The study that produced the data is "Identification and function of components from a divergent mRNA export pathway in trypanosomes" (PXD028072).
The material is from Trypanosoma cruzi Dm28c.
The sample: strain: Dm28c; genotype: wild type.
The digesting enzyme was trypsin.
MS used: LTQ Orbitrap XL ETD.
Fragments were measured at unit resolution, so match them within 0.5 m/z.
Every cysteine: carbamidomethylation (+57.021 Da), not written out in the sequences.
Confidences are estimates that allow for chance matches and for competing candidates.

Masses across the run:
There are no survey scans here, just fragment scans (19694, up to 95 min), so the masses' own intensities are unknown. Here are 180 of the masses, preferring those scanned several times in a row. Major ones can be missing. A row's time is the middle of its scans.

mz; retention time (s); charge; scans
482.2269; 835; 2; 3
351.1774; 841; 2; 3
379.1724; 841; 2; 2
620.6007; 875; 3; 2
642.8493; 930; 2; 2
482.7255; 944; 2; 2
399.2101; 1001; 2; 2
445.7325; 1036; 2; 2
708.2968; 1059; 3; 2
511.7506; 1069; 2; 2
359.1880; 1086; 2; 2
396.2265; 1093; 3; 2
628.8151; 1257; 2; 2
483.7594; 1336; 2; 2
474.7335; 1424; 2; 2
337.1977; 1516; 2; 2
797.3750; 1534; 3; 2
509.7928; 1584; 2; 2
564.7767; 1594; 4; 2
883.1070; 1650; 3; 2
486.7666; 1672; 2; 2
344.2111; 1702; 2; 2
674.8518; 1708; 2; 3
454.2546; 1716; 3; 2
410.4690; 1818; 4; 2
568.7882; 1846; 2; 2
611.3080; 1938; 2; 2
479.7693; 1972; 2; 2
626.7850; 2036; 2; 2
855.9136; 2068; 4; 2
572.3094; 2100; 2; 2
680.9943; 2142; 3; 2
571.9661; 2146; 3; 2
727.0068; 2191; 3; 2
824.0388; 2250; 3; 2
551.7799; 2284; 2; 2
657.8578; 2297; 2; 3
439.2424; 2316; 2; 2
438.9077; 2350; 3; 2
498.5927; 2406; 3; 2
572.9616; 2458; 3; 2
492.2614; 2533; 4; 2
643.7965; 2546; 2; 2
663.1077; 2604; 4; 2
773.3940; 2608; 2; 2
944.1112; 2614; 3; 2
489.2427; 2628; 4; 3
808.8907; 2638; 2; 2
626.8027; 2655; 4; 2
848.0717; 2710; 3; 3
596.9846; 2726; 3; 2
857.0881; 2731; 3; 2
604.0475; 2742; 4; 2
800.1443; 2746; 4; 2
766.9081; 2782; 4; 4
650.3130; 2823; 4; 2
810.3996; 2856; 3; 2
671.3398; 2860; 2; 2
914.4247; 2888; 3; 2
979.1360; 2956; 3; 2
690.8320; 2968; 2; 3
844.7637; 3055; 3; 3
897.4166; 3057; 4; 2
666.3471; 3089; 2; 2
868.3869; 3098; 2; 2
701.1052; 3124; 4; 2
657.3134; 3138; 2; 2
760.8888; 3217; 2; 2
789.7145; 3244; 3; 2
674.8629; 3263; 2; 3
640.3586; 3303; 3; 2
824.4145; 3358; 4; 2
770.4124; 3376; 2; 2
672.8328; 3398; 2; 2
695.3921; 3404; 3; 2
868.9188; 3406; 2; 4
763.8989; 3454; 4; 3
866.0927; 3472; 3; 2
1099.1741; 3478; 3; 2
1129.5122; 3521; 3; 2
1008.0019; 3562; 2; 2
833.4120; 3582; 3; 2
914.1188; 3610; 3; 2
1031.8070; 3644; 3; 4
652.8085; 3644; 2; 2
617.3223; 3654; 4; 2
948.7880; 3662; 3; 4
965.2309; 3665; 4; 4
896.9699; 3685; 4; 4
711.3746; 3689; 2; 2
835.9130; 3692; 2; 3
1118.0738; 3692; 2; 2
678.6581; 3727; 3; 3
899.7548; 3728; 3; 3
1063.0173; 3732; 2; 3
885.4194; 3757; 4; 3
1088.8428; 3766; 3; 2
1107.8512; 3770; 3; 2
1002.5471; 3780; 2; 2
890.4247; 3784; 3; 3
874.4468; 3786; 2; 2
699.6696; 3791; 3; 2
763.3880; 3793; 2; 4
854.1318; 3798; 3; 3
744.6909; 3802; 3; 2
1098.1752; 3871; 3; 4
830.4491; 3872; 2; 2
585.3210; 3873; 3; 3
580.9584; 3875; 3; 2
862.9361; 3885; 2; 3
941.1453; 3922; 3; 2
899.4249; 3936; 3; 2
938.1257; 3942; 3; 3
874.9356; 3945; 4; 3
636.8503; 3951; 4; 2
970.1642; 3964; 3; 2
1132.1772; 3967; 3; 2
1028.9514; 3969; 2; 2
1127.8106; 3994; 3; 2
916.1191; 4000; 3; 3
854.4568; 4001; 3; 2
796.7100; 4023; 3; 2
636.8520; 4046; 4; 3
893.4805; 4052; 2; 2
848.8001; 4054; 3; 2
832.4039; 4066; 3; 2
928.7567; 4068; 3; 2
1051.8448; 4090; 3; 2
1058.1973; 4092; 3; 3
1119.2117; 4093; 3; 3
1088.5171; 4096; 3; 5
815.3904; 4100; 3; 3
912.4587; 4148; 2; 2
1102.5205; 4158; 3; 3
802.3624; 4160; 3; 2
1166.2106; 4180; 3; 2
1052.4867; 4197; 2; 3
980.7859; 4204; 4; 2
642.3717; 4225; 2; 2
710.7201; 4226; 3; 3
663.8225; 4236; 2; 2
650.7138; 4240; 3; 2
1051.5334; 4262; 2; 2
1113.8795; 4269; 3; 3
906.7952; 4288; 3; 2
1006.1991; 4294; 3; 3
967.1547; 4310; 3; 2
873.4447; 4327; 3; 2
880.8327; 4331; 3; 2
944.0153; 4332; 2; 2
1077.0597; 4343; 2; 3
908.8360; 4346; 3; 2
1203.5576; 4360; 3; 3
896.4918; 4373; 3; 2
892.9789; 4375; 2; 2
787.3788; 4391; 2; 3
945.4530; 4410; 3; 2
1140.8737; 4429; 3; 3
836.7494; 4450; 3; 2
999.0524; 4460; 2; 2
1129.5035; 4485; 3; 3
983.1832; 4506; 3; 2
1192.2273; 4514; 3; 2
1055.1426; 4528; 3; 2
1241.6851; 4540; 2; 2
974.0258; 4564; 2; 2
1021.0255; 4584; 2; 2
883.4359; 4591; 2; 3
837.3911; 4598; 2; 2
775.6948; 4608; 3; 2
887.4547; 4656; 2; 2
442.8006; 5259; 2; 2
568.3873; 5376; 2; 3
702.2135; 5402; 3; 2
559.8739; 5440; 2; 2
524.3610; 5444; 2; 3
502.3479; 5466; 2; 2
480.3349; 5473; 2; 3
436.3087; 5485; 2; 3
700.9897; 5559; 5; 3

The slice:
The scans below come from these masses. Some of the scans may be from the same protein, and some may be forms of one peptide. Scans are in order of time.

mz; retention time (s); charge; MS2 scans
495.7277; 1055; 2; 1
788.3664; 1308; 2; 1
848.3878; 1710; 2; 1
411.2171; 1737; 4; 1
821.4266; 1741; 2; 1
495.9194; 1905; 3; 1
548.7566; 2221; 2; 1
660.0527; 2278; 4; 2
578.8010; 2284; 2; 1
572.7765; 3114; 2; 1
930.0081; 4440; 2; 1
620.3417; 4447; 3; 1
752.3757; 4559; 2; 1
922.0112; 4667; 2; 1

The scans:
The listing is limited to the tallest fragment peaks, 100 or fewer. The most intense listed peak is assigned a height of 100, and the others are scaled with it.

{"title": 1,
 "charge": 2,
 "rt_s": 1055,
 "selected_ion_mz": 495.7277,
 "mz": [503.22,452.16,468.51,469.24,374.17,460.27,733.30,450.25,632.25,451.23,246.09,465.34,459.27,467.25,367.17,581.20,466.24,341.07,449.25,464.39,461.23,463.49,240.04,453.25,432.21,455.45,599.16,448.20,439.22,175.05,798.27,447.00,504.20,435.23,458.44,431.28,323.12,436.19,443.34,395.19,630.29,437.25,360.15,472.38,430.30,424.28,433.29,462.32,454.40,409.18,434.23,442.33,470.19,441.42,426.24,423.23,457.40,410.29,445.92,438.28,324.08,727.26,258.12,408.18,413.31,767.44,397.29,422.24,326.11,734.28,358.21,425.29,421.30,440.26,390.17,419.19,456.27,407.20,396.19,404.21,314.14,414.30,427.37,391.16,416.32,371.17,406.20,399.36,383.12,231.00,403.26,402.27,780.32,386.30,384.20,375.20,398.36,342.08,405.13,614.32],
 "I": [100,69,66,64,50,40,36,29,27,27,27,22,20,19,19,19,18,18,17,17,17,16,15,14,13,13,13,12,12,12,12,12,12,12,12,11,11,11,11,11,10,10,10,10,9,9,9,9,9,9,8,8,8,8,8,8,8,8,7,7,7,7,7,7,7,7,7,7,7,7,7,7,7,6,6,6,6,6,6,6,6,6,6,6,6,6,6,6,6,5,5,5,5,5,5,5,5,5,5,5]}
Fragment ions:
ion	m/z
y1	175.05
b2-H2O	240.04
y2	246.09
b2	258.12
b3-H2O	341.07
y6++	367.17
y3	374.17
y3 iso1	375.20
y7++	431.28
y4	503.22
y4 iso1	504.20
b5-H2O	599.16
y5-H2O	614.32
y5	632.25
b6-H2O	727.26
y6	733.30
y6 iso1	734.28
b7-H2O	798.27
Peptide: EQTEEQAR
Est. probability: 99%
Source protein: Putative retrotransposon hot spot (RHS) protein (C4B63_24g365, A0A2V2VEA7)

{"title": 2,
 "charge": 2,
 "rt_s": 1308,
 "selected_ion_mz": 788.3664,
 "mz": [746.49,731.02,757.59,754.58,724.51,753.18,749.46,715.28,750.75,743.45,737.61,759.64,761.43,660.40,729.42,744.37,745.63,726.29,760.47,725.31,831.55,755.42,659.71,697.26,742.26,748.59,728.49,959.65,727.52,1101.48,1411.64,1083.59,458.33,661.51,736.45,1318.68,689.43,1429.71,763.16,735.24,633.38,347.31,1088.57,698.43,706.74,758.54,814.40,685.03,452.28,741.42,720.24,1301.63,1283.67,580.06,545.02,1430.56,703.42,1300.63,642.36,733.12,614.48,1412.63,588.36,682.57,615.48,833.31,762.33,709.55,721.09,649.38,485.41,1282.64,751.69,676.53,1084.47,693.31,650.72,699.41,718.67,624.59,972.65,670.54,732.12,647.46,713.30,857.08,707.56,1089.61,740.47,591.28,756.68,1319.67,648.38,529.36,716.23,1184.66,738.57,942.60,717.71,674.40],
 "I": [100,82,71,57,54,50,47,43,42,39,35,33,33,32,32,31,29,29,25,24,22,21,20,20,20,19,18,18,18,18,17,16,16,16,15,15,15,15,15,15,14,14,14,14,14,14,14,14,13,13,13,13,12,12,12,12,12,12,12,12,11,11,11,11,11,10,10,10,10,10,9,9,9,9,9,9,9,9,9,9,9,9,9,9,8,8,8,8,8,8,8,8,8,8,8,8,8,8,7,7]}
Relative to scan 1, the neutral mass is about 585.28 Da heavier. Moved by the same mass: that scan's y2 to 831.55 (y7 here), y3 to 959.65 (y8 here), y4 to 1088.57 (y9 here), y6 to 1318.68 (y11 here).
Fragment ions:
ion	m/z
y3	347.31
y4-NH3	458.33
y9++	545.02
y7	831.55
y8-NH3	942.60
y8	959.65
b8	972.65
b9-H2O	1083.59
b9-H2O iso1	1084.47
y9	1088.57
y9 iso1	1089.61
b9	1101.48
b11-H2O	1282.64
b11-NH3	1283.67
b11	1300.63
y11	1318.68
y11 iso1	1319.67
b12-H2O	1411.64
b12-H2O iso1	1412.63
b12	1429.71
b12 iso1	1430.56
Peptide: EQTEEQAREQAEK
Est. probability: 98%
Source protein: Putative retrotransposon hot spot (RHS) protein (C4B63_24g365, A0A2V2VEA7)

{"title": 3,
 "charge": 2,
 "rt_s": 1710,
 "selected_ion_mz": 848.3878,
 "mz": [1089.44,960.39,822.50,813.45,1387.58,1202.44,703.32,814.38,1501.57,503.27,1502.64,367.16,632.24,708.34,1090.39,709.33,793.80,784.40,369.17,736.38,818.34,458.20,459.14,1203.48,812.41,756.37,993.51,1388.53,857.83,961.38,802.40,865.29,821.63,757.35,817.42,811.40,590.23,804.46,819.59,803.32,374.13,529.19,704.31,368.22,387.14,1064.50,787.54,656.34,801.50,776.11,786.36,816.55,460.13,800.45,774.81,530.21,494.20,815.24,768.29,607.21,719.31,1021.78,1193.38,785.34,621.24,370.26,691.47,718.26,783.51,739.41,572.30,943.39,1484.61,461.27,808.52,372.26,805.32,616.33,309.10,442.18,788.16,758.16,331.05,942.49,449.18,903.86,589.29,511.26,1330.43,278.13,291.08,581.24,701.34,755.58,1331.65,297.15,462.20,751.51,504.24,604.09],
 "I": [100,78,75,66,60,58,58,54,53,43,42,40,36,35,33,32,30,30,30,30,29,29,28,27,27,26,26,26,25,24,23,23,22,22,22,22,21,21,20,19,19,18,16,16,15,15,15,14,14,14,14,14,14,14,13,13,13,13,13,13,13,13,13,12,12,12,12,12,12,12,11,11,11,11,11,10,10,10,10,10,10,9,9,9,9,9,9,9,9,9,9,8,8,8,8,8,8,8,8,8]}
Fragment ions:
ion	m/z
b3-H2O	291.08
b3	309.10
y3	374.13
b5	494.20
y4	503.27
y4 iso1	504.24
b6-H2O	589.29
b6-NH3	590.23
b6	607.21
y5	632.24
y6	703.32
y6 iso1	704.31
b7-H2O	718.26
b7-NH3	719.31
b7	736.38
y13++	751.51
b8	865.29
y8-NH3	943.39
y8	960.39
y8 iso1	961.38
b9	993.51
b10	1064.50
y9	1089.44
y9 iso1	1090.39
b11	1193.38
y10	1202.44
y10 iso1	1203.48
y11	1330.43
y12	1387.58
y12 iso1	1388.53
y13-NH3	1484.61
y13	1501.57
y13 iso1	1502.64
Peptide: GHNGQLEEQAEEQAR
Est. probability: 99%
Source protein: Putative retrotransposon hot spot (RHS) protein (C4B63_24g365, A0A2V2VEA7)

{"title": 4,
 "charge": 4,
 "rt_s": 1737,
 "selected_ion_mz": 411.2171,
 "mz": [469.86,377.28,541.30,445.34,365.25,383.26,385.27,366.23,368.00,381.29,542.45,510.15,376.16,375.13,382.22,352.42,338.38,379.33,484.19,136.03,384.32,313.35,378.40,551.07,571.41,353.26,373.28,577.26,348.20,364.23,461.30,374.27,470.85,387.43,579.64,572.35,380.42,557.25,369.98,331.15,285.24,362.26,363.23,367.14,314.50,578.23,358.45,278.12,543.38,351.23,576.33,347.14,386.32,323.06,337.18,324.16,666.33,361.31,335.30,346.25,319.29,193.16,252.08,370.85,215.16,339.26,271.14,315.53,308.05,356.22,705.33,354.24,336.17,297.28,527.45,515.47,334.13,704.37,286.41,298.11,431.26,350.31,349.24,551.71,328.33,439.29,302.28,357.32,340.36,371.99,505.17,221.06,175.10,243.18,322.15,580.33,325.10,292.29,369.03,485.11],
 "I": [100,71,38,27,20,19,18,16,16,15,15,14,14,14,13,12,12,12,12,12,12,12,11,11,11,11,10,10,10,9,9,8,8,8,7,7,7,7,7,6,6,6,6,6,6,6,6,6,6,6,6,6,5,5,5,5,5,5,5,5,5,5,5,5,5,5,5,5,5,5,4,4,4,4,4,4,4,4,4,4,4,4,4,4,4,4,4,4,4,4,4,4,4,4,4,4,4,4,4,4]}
Fragment ions:
ion	m/z
imm. Y	136.03
y1	175.10
y7++	377.28
b3	385.27
b3 iso1	386.32
b8++	445.34
y9++	469.86
b4	484.19
b4 iso1	485.11
b5	541.30
b5 iso1	542.45
y5	557.25
b6	704.37
Peptide: RVEVGYNAPVSHSAR
Est. probability: 98%
Source protein: Putative retrotransposon hot spot (RHS) protein (C4B63_24g365, A0A2V2VEA7)

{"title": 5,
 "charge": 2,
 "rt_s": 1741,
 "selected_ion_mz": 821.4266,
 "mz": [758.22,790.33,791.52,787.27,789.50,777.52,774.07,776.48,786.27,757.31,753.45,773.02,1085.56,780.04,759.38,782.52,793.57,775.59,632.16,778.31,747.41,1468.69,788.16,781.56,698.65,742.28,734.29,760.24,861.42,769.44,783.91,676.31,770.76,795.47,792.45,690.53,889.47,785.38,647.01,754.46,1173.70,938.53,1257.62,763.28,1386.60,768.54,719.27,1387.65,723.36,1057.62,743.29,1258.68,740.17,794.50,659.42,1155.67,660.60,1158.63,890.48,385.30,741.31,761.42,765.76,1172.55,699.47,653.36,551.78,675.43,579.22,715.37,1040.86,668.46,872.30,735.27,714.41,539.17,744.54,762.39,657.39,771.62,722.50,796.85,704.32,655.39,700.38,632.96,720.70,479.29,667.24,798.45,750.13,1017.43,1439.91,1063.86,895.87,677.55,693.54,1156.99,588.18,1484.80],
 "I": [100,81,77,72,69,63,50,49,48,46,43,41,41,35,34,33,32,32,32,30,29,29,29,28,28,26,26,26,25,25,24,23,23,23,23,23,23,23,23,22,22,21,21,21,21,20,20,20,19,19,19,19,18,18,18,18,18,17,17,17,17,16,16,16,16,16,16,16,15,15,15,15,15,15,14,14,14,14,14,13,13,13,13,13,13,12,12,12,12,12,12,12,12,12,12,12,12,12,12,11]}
Fragment ions:
ion	m/z
b3	385.30
a6	676.31
b6	704.32
y7	753.45
y7 iso1	754.46
b8	889.47
y9	938.53
b10	1085.56
b11-NH3	1155.67
y11	1158.63
b11	1172.55
y12	1257.62
y12 iso1	1258.68
y13	1386.60
y13 iso1	1387.65
Peptide: RVEVGYNAPVSHSAR
Est. probability: 90%
Source protein: Putative retrotransposon hot spot (RHS) protein (C4B63_24g365, A0A2V2VEA7)

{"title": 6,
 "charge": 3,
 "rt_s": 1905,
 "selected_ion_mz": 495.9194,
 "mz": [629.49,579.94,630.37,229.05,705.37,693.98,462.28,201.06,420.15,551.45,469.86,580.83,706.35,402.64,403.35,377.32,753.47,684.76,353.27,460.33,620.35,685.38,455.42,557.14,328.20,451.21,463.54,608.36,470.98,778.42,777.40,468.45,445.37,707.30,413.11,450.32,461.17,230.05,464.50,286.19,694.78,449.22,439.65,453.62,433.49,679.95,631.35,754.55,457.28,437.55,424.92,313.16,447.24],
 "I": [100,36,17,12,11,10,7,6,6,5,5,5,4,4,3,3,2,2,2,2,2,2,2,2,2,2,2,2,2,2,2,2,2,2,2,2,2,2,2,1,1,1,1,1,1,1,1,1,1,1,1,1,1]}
Compared with scan 4, the neutral mass is about 156.10 Da lighter. Recurring here: that scan's y7++ and y9++. Shifted by that mass: that scan's b3 to 229.05 (b2 here).
Fragment ions:
ion	m/z
a2	201.06
b2	229.05
y7++	377.32
y12+++	420.15
y9++	469.86
y10++	551.45
y11++	579.94
y12++	629.49
y13-H2O++	684.76
y13++	693.98
a7	705.37
y7	753.47
y7 iso1	754.55
Peptide: VEVGYNAPVSHSAR
Est. probability: 98%
Source protein: Putative retrotransposon hot spot (RHS) protein (C4B63_24g365, A0A2V2VEA7)

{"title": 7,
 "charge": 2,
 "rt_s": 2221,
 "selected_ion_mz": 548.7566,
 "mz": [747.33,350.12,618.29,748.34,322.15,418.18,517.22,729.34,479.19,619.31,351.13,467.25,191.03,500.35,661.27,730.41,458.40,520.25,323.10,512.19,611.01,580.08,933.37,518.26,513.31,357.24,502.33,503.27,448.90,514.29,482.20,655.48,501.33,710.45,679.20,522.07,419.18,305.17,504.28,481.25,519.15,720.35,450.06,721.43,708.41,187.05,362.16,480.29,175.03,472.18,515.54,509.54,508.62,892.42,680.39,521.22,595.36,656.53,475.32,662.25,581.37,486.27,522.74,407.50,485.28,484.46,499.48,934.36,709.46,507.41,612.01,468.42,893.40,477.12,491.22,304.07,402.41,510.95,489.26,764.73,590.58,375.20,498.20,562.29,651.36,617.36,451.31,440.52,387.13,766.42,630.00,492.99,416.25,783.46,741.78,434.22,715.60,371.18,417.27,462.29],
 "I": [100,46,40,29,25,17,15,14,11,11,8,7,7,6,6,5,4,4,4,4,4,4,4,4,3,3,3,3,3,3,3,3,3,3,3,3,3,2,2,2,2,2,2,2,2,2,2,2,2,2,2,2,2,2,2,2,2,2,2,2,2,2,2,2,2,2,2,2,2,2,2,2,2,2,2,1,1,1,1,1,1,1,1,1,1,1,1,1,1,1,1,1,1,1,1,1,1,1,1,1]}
Fragment ions:
ion	m/z
y1	175.03
a2	322.15
b2	350.12
b2 iso1	351.13
y3	418.18
y3 iso1	419.18
b3	479.19
b3 iso1	480.29
y4	517.22
y4 iso1	518.26
y5	618.29
y5 iso1	619.31
b5-H2O	661.27
b5-H2O iso1	662.25
b5	679.20
y6-H2O	729.34
y6-H2O iso1	730.41
y6	747.33
y6 iso1	748.34
y7	933.37
y7 iso1	934.36
Peptide: YWETVNER
Est. probability: 99%
Source protein: Putative retrotransposon hot spot (RHS) protein (C4B63_24g365, A0A2V2VEA7)

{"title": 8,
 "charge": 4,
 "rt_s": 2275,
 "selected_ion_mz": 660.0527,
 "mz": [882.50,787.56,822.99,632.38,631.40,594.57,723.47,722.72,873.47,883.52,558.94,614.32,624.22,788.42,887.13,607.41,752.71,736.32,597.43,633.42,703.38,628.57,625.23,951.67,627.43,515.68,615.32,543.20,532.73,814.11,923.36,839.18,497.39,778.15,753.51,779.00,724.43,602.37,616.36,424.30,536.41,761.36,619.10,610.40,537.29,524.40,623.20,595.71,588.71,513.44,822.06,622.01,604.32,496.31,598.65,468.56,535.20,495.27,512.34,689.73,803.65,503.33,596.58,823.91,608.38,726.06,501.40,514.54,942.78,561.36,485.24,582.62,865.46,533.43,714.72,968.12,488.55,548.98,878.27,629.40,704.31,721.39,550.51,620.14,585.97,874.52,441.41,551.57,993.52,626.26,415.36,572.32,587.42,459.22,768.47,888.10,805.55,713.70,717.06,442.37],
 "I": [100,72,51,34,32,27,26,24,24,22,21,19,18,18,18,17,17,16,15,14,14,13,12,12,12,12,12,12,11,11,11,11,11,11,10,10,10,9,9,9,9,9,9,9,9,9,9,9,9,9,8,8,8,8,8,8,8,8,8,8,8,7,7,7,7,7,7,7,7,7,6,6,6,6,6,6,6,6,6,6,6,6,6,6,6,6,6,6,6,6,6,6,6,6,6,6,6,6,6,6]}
Compared with scan 3, this peptide measures about 941.42 Da heavier. The peaks in common include scan 3's b6, b7, b8, b9, y4, y5 and y6.
Fragment ions:
ion	m/z
b9++	497.39
y4	503.33
b11++	597.43
b6	607.41
b6 iso1	608.38
y5	632.38
y5 iso1	633.42
y6	703.38
y6 iso1	704.31
b7	736.32
b14++	761.36
y13++	787.56
y14++	822.99
b8	865.46
y15++	887.13
y16++	951.67
b9	993.52
Peptide: GHNGQLEEQAEEQAREQAEEQAR
Est. probability: 99%
Source protein: Putative retrotransposon hot spot (RHS) protein (C4B63_24g365, A0A2V2VEA7)

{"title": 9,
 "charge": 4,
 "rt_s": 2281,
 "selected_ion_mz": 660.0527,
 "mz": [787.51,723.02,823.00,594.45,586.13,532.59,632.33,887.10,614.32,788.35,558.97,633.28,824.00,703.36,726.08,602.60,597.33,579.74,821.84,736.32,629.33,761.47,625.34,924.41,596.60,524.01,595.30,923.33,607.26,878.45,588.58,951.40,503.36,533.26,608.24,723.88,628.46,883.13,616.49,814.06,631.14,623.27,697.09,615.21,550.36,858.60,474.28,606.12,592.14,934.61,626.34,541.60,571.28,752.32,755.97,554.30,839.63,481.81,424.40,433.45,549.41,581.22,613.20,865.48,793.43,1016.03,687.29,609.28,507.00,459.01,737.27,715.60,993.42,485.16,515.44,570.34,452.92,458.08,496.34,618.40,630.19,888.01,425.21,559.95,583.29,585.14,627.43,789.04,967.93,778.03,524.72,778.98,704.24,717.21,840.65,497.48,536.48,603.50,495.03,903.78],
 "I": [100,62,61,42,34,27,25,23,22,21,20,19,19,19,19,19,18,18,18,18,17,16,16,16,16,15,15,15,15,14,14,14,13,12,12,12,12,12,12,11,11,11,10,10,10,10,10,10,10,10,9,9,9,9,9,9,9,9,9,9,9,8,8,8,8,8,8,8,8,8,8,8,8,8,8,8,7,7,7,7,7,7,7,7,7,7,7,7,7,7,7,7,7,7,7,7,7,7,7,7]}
Same precursor as scan 8 and at about the same time. Shared peaks include that scan's b9, b14++, y4, y5, y6, y13++, y14++ and y15++.
Fragment ions:
ion	m/z
y4	503.36
y10++	594.45
b6	607.26
y5	632.33
y6	703.36
y6 iso1	704.24
y12++	723.02
b13++	726.08
b7	736.32
b7 iso1	737.27
b14++	761.47
y13++	787.51
y14++	823.00
b15++	839.63
b8	865.48
y15++	887.10
b17++	967.93
b9	993.42
y17++	1016.03
Peptide: GHNGQLEEQAEEQAREQAEEQAR
Est. probability: 99%
Source protein: Putative retrotransposon hot spot (RHS) protein (C4B63_24g365, A0A2V2VEA7)

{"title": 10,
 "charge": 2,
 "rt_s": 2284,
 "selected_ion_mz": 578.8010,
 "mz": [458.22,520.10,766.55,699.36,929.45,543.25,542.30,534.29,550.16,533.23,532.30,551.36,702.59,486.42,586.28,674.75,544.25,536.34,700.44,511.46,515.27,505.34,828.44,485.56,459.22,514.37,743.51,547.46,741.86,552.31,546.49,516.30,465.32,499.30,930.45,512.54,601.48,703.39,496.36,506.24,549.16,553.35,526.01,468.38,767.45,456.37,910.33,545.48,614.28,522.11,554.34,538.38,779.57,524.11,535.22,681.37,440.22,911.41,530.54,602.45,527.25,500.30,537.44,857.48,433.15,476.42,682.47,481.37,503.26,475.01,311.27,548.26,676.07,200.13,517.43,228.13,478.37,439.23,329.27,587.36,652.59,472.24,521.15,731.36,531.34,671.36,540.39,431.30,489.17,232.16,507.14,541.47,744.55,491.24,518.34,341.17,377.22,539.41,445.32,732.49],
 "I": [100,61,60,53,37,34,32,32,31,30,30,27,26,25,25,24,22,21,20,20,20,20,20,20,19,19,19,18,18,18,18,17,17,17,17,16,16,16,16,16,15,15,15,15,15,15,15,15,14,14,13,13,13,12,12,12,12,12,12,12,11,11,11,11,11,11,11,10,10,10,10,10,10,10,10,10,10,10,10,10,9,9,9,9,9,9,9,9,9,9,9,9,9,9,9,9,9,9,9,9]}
Fragment ions:
ion	m/z
a2	200.13
b2	228.13
y2	232.16
b3	329.27
b4-H2O or y4-H2O	440.22
y4 or b4	458.22
y5	586.28
y5 iso1	587.36
b6-H2O or y6-H2O	681.37
y6	699.36
y6 iso1	700.44
y7	828.44
y8	929.45
y8 iso1	930.45
Peptide: NLTELQPEGR
Est. probability: 99%
Source protein: Putative retrotransposon hot spot (RHS) protein (C4B63_24g365, A0A2V2VEA7)

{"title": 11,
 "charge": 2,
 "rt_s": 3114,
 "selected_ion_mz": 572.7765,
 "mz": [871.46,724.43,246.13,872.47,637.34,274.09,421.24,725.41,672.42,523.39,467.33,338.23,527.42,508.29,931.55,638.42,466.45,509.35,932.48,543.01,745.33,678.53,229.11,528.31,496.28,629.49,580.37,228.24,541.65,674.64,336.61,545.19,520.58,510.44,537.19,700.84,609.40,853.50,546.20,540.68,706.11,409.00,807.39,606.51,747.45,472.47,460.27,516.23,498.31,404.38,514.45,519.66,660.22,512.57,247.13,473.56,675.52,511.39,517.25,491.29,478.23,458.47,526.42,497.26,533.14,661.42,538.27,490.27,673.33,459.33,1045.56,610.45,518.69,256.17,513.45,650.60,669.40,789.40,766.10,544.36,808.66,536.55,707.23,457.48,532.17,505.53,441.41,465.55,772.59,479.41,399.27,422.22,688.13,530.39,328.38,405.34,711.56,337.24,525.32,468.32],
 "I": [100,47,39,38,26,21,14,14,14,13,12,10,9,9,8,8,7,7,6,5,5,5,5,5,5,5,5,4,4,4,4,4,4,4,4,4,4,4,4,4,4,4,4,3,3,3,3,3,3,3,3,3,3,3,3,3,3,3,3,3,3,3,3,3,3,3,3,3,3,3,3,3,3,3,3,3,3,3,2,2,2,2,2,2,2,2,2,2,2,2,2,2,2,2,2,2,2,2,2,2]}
Fragment ions:
ion	m/z
a2	246.13
b2-H2O	256.17
b2	274.09
y2	338.23
b3	421.24
b3 iso1	422.22
y3	467.33
y3 iso1	468.32
b4-H2O	490.27
b4	508.29
y4	580.37
y5	637.34
y5 iso1	638.42
y6	724.43
y6 iso1	725.41
b7-H2O	789.40
b7	807.39
y7-H2O	853.50
y7	871.46
y7 iso1	872.47
Peptide: CIFSGLEYR
Est. probability: 99%
Source protein: Putative retrotransposon hot spot (RHS) protein (C4B63_24g365, A0A2V2VEA7)

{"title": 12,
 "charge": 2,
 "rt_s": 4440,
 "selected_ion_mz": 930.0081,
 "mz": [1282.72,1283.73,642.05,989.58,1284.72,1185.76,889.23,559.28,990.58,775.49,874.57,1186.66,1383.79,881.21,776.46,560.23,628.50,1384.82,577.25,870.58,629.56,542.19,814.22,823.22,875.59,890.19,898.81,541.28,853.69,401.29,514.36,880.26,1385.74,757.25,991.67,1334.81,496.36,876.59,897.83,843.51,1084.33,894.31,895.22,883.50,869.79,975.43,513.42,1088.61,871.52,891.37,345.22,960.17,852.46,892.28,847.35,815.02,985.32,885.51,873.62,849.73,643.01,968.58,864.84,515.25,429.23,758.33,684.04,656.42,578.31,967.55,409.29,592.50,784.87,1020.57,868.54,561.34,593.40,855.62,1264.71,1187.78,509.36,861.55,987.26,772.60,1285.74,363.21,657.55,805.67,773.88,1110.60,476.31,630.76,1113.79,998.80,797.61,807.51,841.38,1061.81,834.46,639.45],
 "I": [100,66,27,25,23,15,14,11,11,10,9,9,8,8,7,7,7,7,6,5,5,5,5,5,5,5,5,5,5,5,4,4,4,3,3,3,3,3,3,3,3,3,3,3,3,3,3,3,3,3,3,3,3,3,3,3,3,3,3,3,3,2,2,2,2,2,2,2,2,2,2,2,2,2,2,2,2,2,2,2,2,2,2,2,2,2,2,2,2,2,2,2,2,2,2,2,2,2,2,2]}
Fragment ions:
ion	m/z
y3	401.29
y4-H2O	496.36
y4	514.36
b5-H2O	559.28
b5	577.25
b5 iso1	578.31
y5	628.50
y11++	642.05
y6	775.49
b8-H2O	852.46
b8	870.58
b8 iso1	871.52
y7	874.57
y7 iso1	875.59
b9-H2O	967.55
y8	989.58
y8 iso1	990.58
y9	1088.61
y10	1185.76
y10 iso1	1186.66
y11-H2O	1264.71
y11	1282.72
y11 iso1	1283.73
y12	1383.79
y12 iso1	1384.82
Peptide: LTNM(+15.99)TPPVDVFNLLLR
Est. probability: 99%
Source protein: Putative retrotransposon hot spot (RHS) protein (C4B63_24g365, A0A2V2VEA7)

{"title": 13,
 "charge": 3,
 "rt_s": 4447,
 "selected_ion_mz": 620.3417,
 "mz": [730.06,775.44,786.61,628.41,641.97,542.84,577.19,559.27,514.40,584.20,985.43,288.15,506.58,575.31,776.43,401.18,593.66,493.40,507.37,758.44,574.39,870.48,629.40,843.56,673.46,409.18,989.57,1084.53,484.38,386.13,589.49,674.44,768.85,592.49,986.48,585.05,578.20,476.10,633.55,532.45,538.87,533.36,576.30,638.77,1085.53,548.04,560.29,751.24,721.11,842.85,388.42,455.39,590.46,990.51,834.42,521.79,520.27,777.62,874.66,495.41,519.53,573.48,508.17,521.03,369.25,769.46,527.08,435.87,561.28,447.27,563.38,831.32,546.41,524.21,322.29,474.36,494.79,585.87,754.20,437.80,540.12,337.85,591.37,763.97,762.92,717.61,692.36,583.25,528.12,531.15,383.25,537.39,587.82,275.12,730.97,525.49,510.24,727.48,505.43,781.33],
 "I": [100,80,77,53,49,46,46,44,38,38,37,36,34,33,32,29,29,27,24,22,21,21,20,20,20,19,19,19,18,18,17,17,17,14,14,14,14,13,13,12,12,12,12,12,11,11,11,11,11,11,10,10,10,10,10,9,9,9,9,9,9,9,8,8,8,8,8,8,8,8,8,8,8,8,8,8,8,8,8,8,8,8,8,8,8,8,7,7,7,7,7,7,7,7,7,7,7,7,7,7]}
Same neutral mass as scan 12, at another charge and at about the same time. The peaks in common include that scan's b8, y3, y4, y5, y6, y7, y8 and y11++.
Fragment ions:
ion	m/z
y2	288.15
y3-H2O	383.25
y3	401.18
b8++	435.87
y7++	437.80
b4	476.10
b9-H2O++	484.38
b9++	493.40
y8++	495.41
y4	514.40
b10++	542.84
b5	577.19
b5 iso1	578.20
y5	628.41
y5 iso1	629.40
y11++	641.97
b12++	673.46
y12++	692.36
b13++	730.06
y6-NH3	758.44
y6	775.44
y6 iso1	776.43
b14++	786.61
b15++	842.85
b8	870.48
y7	874.66
b9	985.43
b9 iso1	986.48
y8	989.57
y8 iso1	990.51
b10	1084.53
b10 iso1	1085.53
Peptide: LTNM(+15.99)TPPVDVFNLLLR
Est. probability: 99%
Source protein: Putative retrotransposon hot spot (RHS) protein (C4B63_24g365, A0A2V2VEA7)

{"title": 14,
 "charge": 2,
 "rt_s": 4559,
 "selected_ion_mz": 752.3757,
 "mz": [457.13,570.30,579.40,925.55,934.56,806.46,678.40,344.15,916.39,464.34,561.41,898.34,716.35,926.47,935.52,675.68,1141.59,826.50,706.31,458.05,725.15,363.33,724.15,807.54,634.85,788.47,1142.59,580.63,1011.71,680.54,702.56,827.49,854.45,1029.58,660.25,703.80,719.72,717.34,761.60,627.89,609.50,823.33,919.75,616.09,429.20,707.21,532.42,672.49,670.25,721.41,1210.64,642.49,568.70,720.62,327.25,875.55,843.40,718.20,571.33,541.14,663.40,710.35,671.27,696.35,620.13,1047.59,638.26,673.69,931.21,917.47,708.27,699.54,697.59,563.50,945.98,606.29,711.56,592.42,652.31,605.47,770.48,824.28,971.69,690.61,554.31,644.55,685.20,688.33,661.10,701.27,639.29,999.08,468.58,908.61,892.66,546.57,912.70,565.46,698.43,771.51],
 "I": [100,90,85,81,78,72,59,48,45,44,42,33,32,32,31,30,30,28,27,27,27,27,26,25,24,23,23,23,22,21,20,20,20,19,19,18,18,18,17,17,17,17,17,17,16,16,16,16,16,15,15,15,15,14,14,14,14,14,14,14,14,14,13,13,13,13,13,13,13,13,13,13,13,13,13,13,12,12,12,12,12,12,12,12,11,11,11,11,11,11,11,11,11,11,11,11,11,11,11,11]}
Fragment ions: no ion series assigned
Peptide: unidentified

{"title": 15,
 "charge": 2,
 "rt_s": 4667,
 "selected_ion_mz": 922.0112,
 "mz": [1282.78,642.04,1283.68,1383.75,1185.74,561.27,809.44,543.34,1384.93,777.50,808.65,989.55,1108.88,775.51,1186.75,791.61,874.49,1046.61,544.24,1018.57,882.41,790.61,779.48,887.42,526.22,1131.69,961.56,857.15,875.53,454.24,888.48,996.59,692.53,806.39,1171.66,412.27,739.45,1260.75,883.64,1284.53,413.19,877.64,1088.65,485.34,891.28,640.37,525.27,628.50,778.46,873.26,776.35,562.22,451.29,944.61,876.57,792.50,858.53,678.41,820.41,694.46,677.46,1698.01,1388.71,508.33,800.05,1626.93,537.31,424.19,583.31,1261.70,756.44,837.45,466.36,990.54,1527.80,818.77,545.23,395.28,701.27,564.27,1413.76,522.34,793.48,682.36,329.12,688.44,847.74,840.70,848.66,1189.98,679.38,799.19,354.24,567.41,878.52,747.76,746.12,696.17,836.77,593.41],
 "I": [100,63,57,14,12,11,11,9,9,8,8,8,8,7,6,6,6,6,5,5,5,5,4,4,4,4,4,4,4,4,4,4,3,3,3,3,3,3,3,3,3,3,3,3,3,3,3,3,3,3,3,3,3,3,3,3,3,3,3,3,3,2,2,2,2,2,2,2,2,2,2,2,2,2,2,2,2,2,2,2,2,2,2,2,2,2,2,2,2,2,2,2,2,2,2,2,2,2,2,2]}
Relative to scan 12, this peptide measures about 15.99 Da lighter. Shared peaks include that scan's y6, y7, y8, y9, y10, y11, y11++ and y12. Shifted by that mass: scan 12's b5 to 561.27.
Fragment ions:
ion	m/z
b3	329.12
b5-H2O	543.34
b5	561.27
b5 iso1	562.22
y5	628.50
b6-H2O	640.37
y11++	642.04
y6	775.51
y6 iso1	776.35
b8-NH3	837.45
y7	874.49
y7 iso1	875.53
y8	989.55
y8 iso1	990.54
y9	1088.65
y10	1185.74
y10 iso1	1186.75
y11	1282.78
y11 iso1	1283.68
y12	1383.75
y12 iso1	1384.93
a14	1527.80
Peptide: LTNMTPPVDVFNLLLR
Est. probability: 99%
Source protein: Putative retrotransposon hot spot (RHS) protein (C4B63_24g365, A0A2V2VEA7)

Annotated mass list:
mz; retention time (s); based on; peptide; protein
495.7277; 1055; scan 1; EQTEEQAR; Putative retrotransposon hot spot (RHS) protein (A0A2V2VEA7)
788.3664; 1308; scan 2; EQTEEQAREQAEK; Putative retrotransposon hot spot (RHS) protein (A0A2V2VEA7)
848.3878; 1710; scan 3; GHNGQLEEQAEEQAR; Putative retrotransposon hot spot (RHS) protein (A0A2V2VEA7)
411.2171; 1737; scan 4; RVEVGYNAPVSHSAR; Putative retrotransposon hot spot (RHS) protein (A0A2V2VEA7)
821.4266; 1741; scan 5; RVEVGYNAPVSHSAR; Putative retrotransposon hot spot (RHS) protein (A0A2V2VEA7)
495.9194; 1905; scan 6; VEVGYNAPVSHSAR; Putative retrotransposon hot spot (RHS) protein (A0A2V2VEA7)
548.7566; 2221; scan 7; YWETVNER; Putative retrotransposon hot spot (RHS) protein (A0A2V2VEA7)
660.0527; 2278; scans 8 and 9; GHNGQLEEQAEEQAREQAEEQAR; Putative retrotransposon hot spot (RHS) protein (A0A2V2VEA7)
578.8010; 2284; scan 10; NLTELQPEGR; Putative retrotransposon hot spot (RHS) protein (A0A2V2VEA7)
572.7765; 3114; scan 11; CIFSGLEYR; Putative retrotransposon hot spot (RHS) protein (A0A2V2VEA7)
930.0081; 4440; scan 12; LTNM(+15.99)TPPVDVFNLLLR; Putative retrotransposon hot spot (RHS) protein (A0A2V2VEA7)
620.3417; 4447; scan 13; LTNM(+15.99)TPPVDVFNLLLR; Putative retrotransposon hot spot (RHS) protein (A0A2V2VEA7)
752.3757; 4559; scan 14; not assigned; -
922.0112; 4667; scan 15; LTNMTPPVDVFNLLLR; Putative retrotransposon hot spot (RHS) protein (A0A2V2VEA7)

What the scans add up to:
- Scans 1, 2, 3, 4, 5, 6, 7, 8, 9, 10, 11, 12, 13 and 15: 10 peptides of Putative retrotransposon hot spot (RHS) protein (C4B63_24g365, A0A2V2VEA7). These scans cover residues 620-642, 651-663, 671-678, 688-696, 746-760, 767-782 and 812-821 of its 977 residues.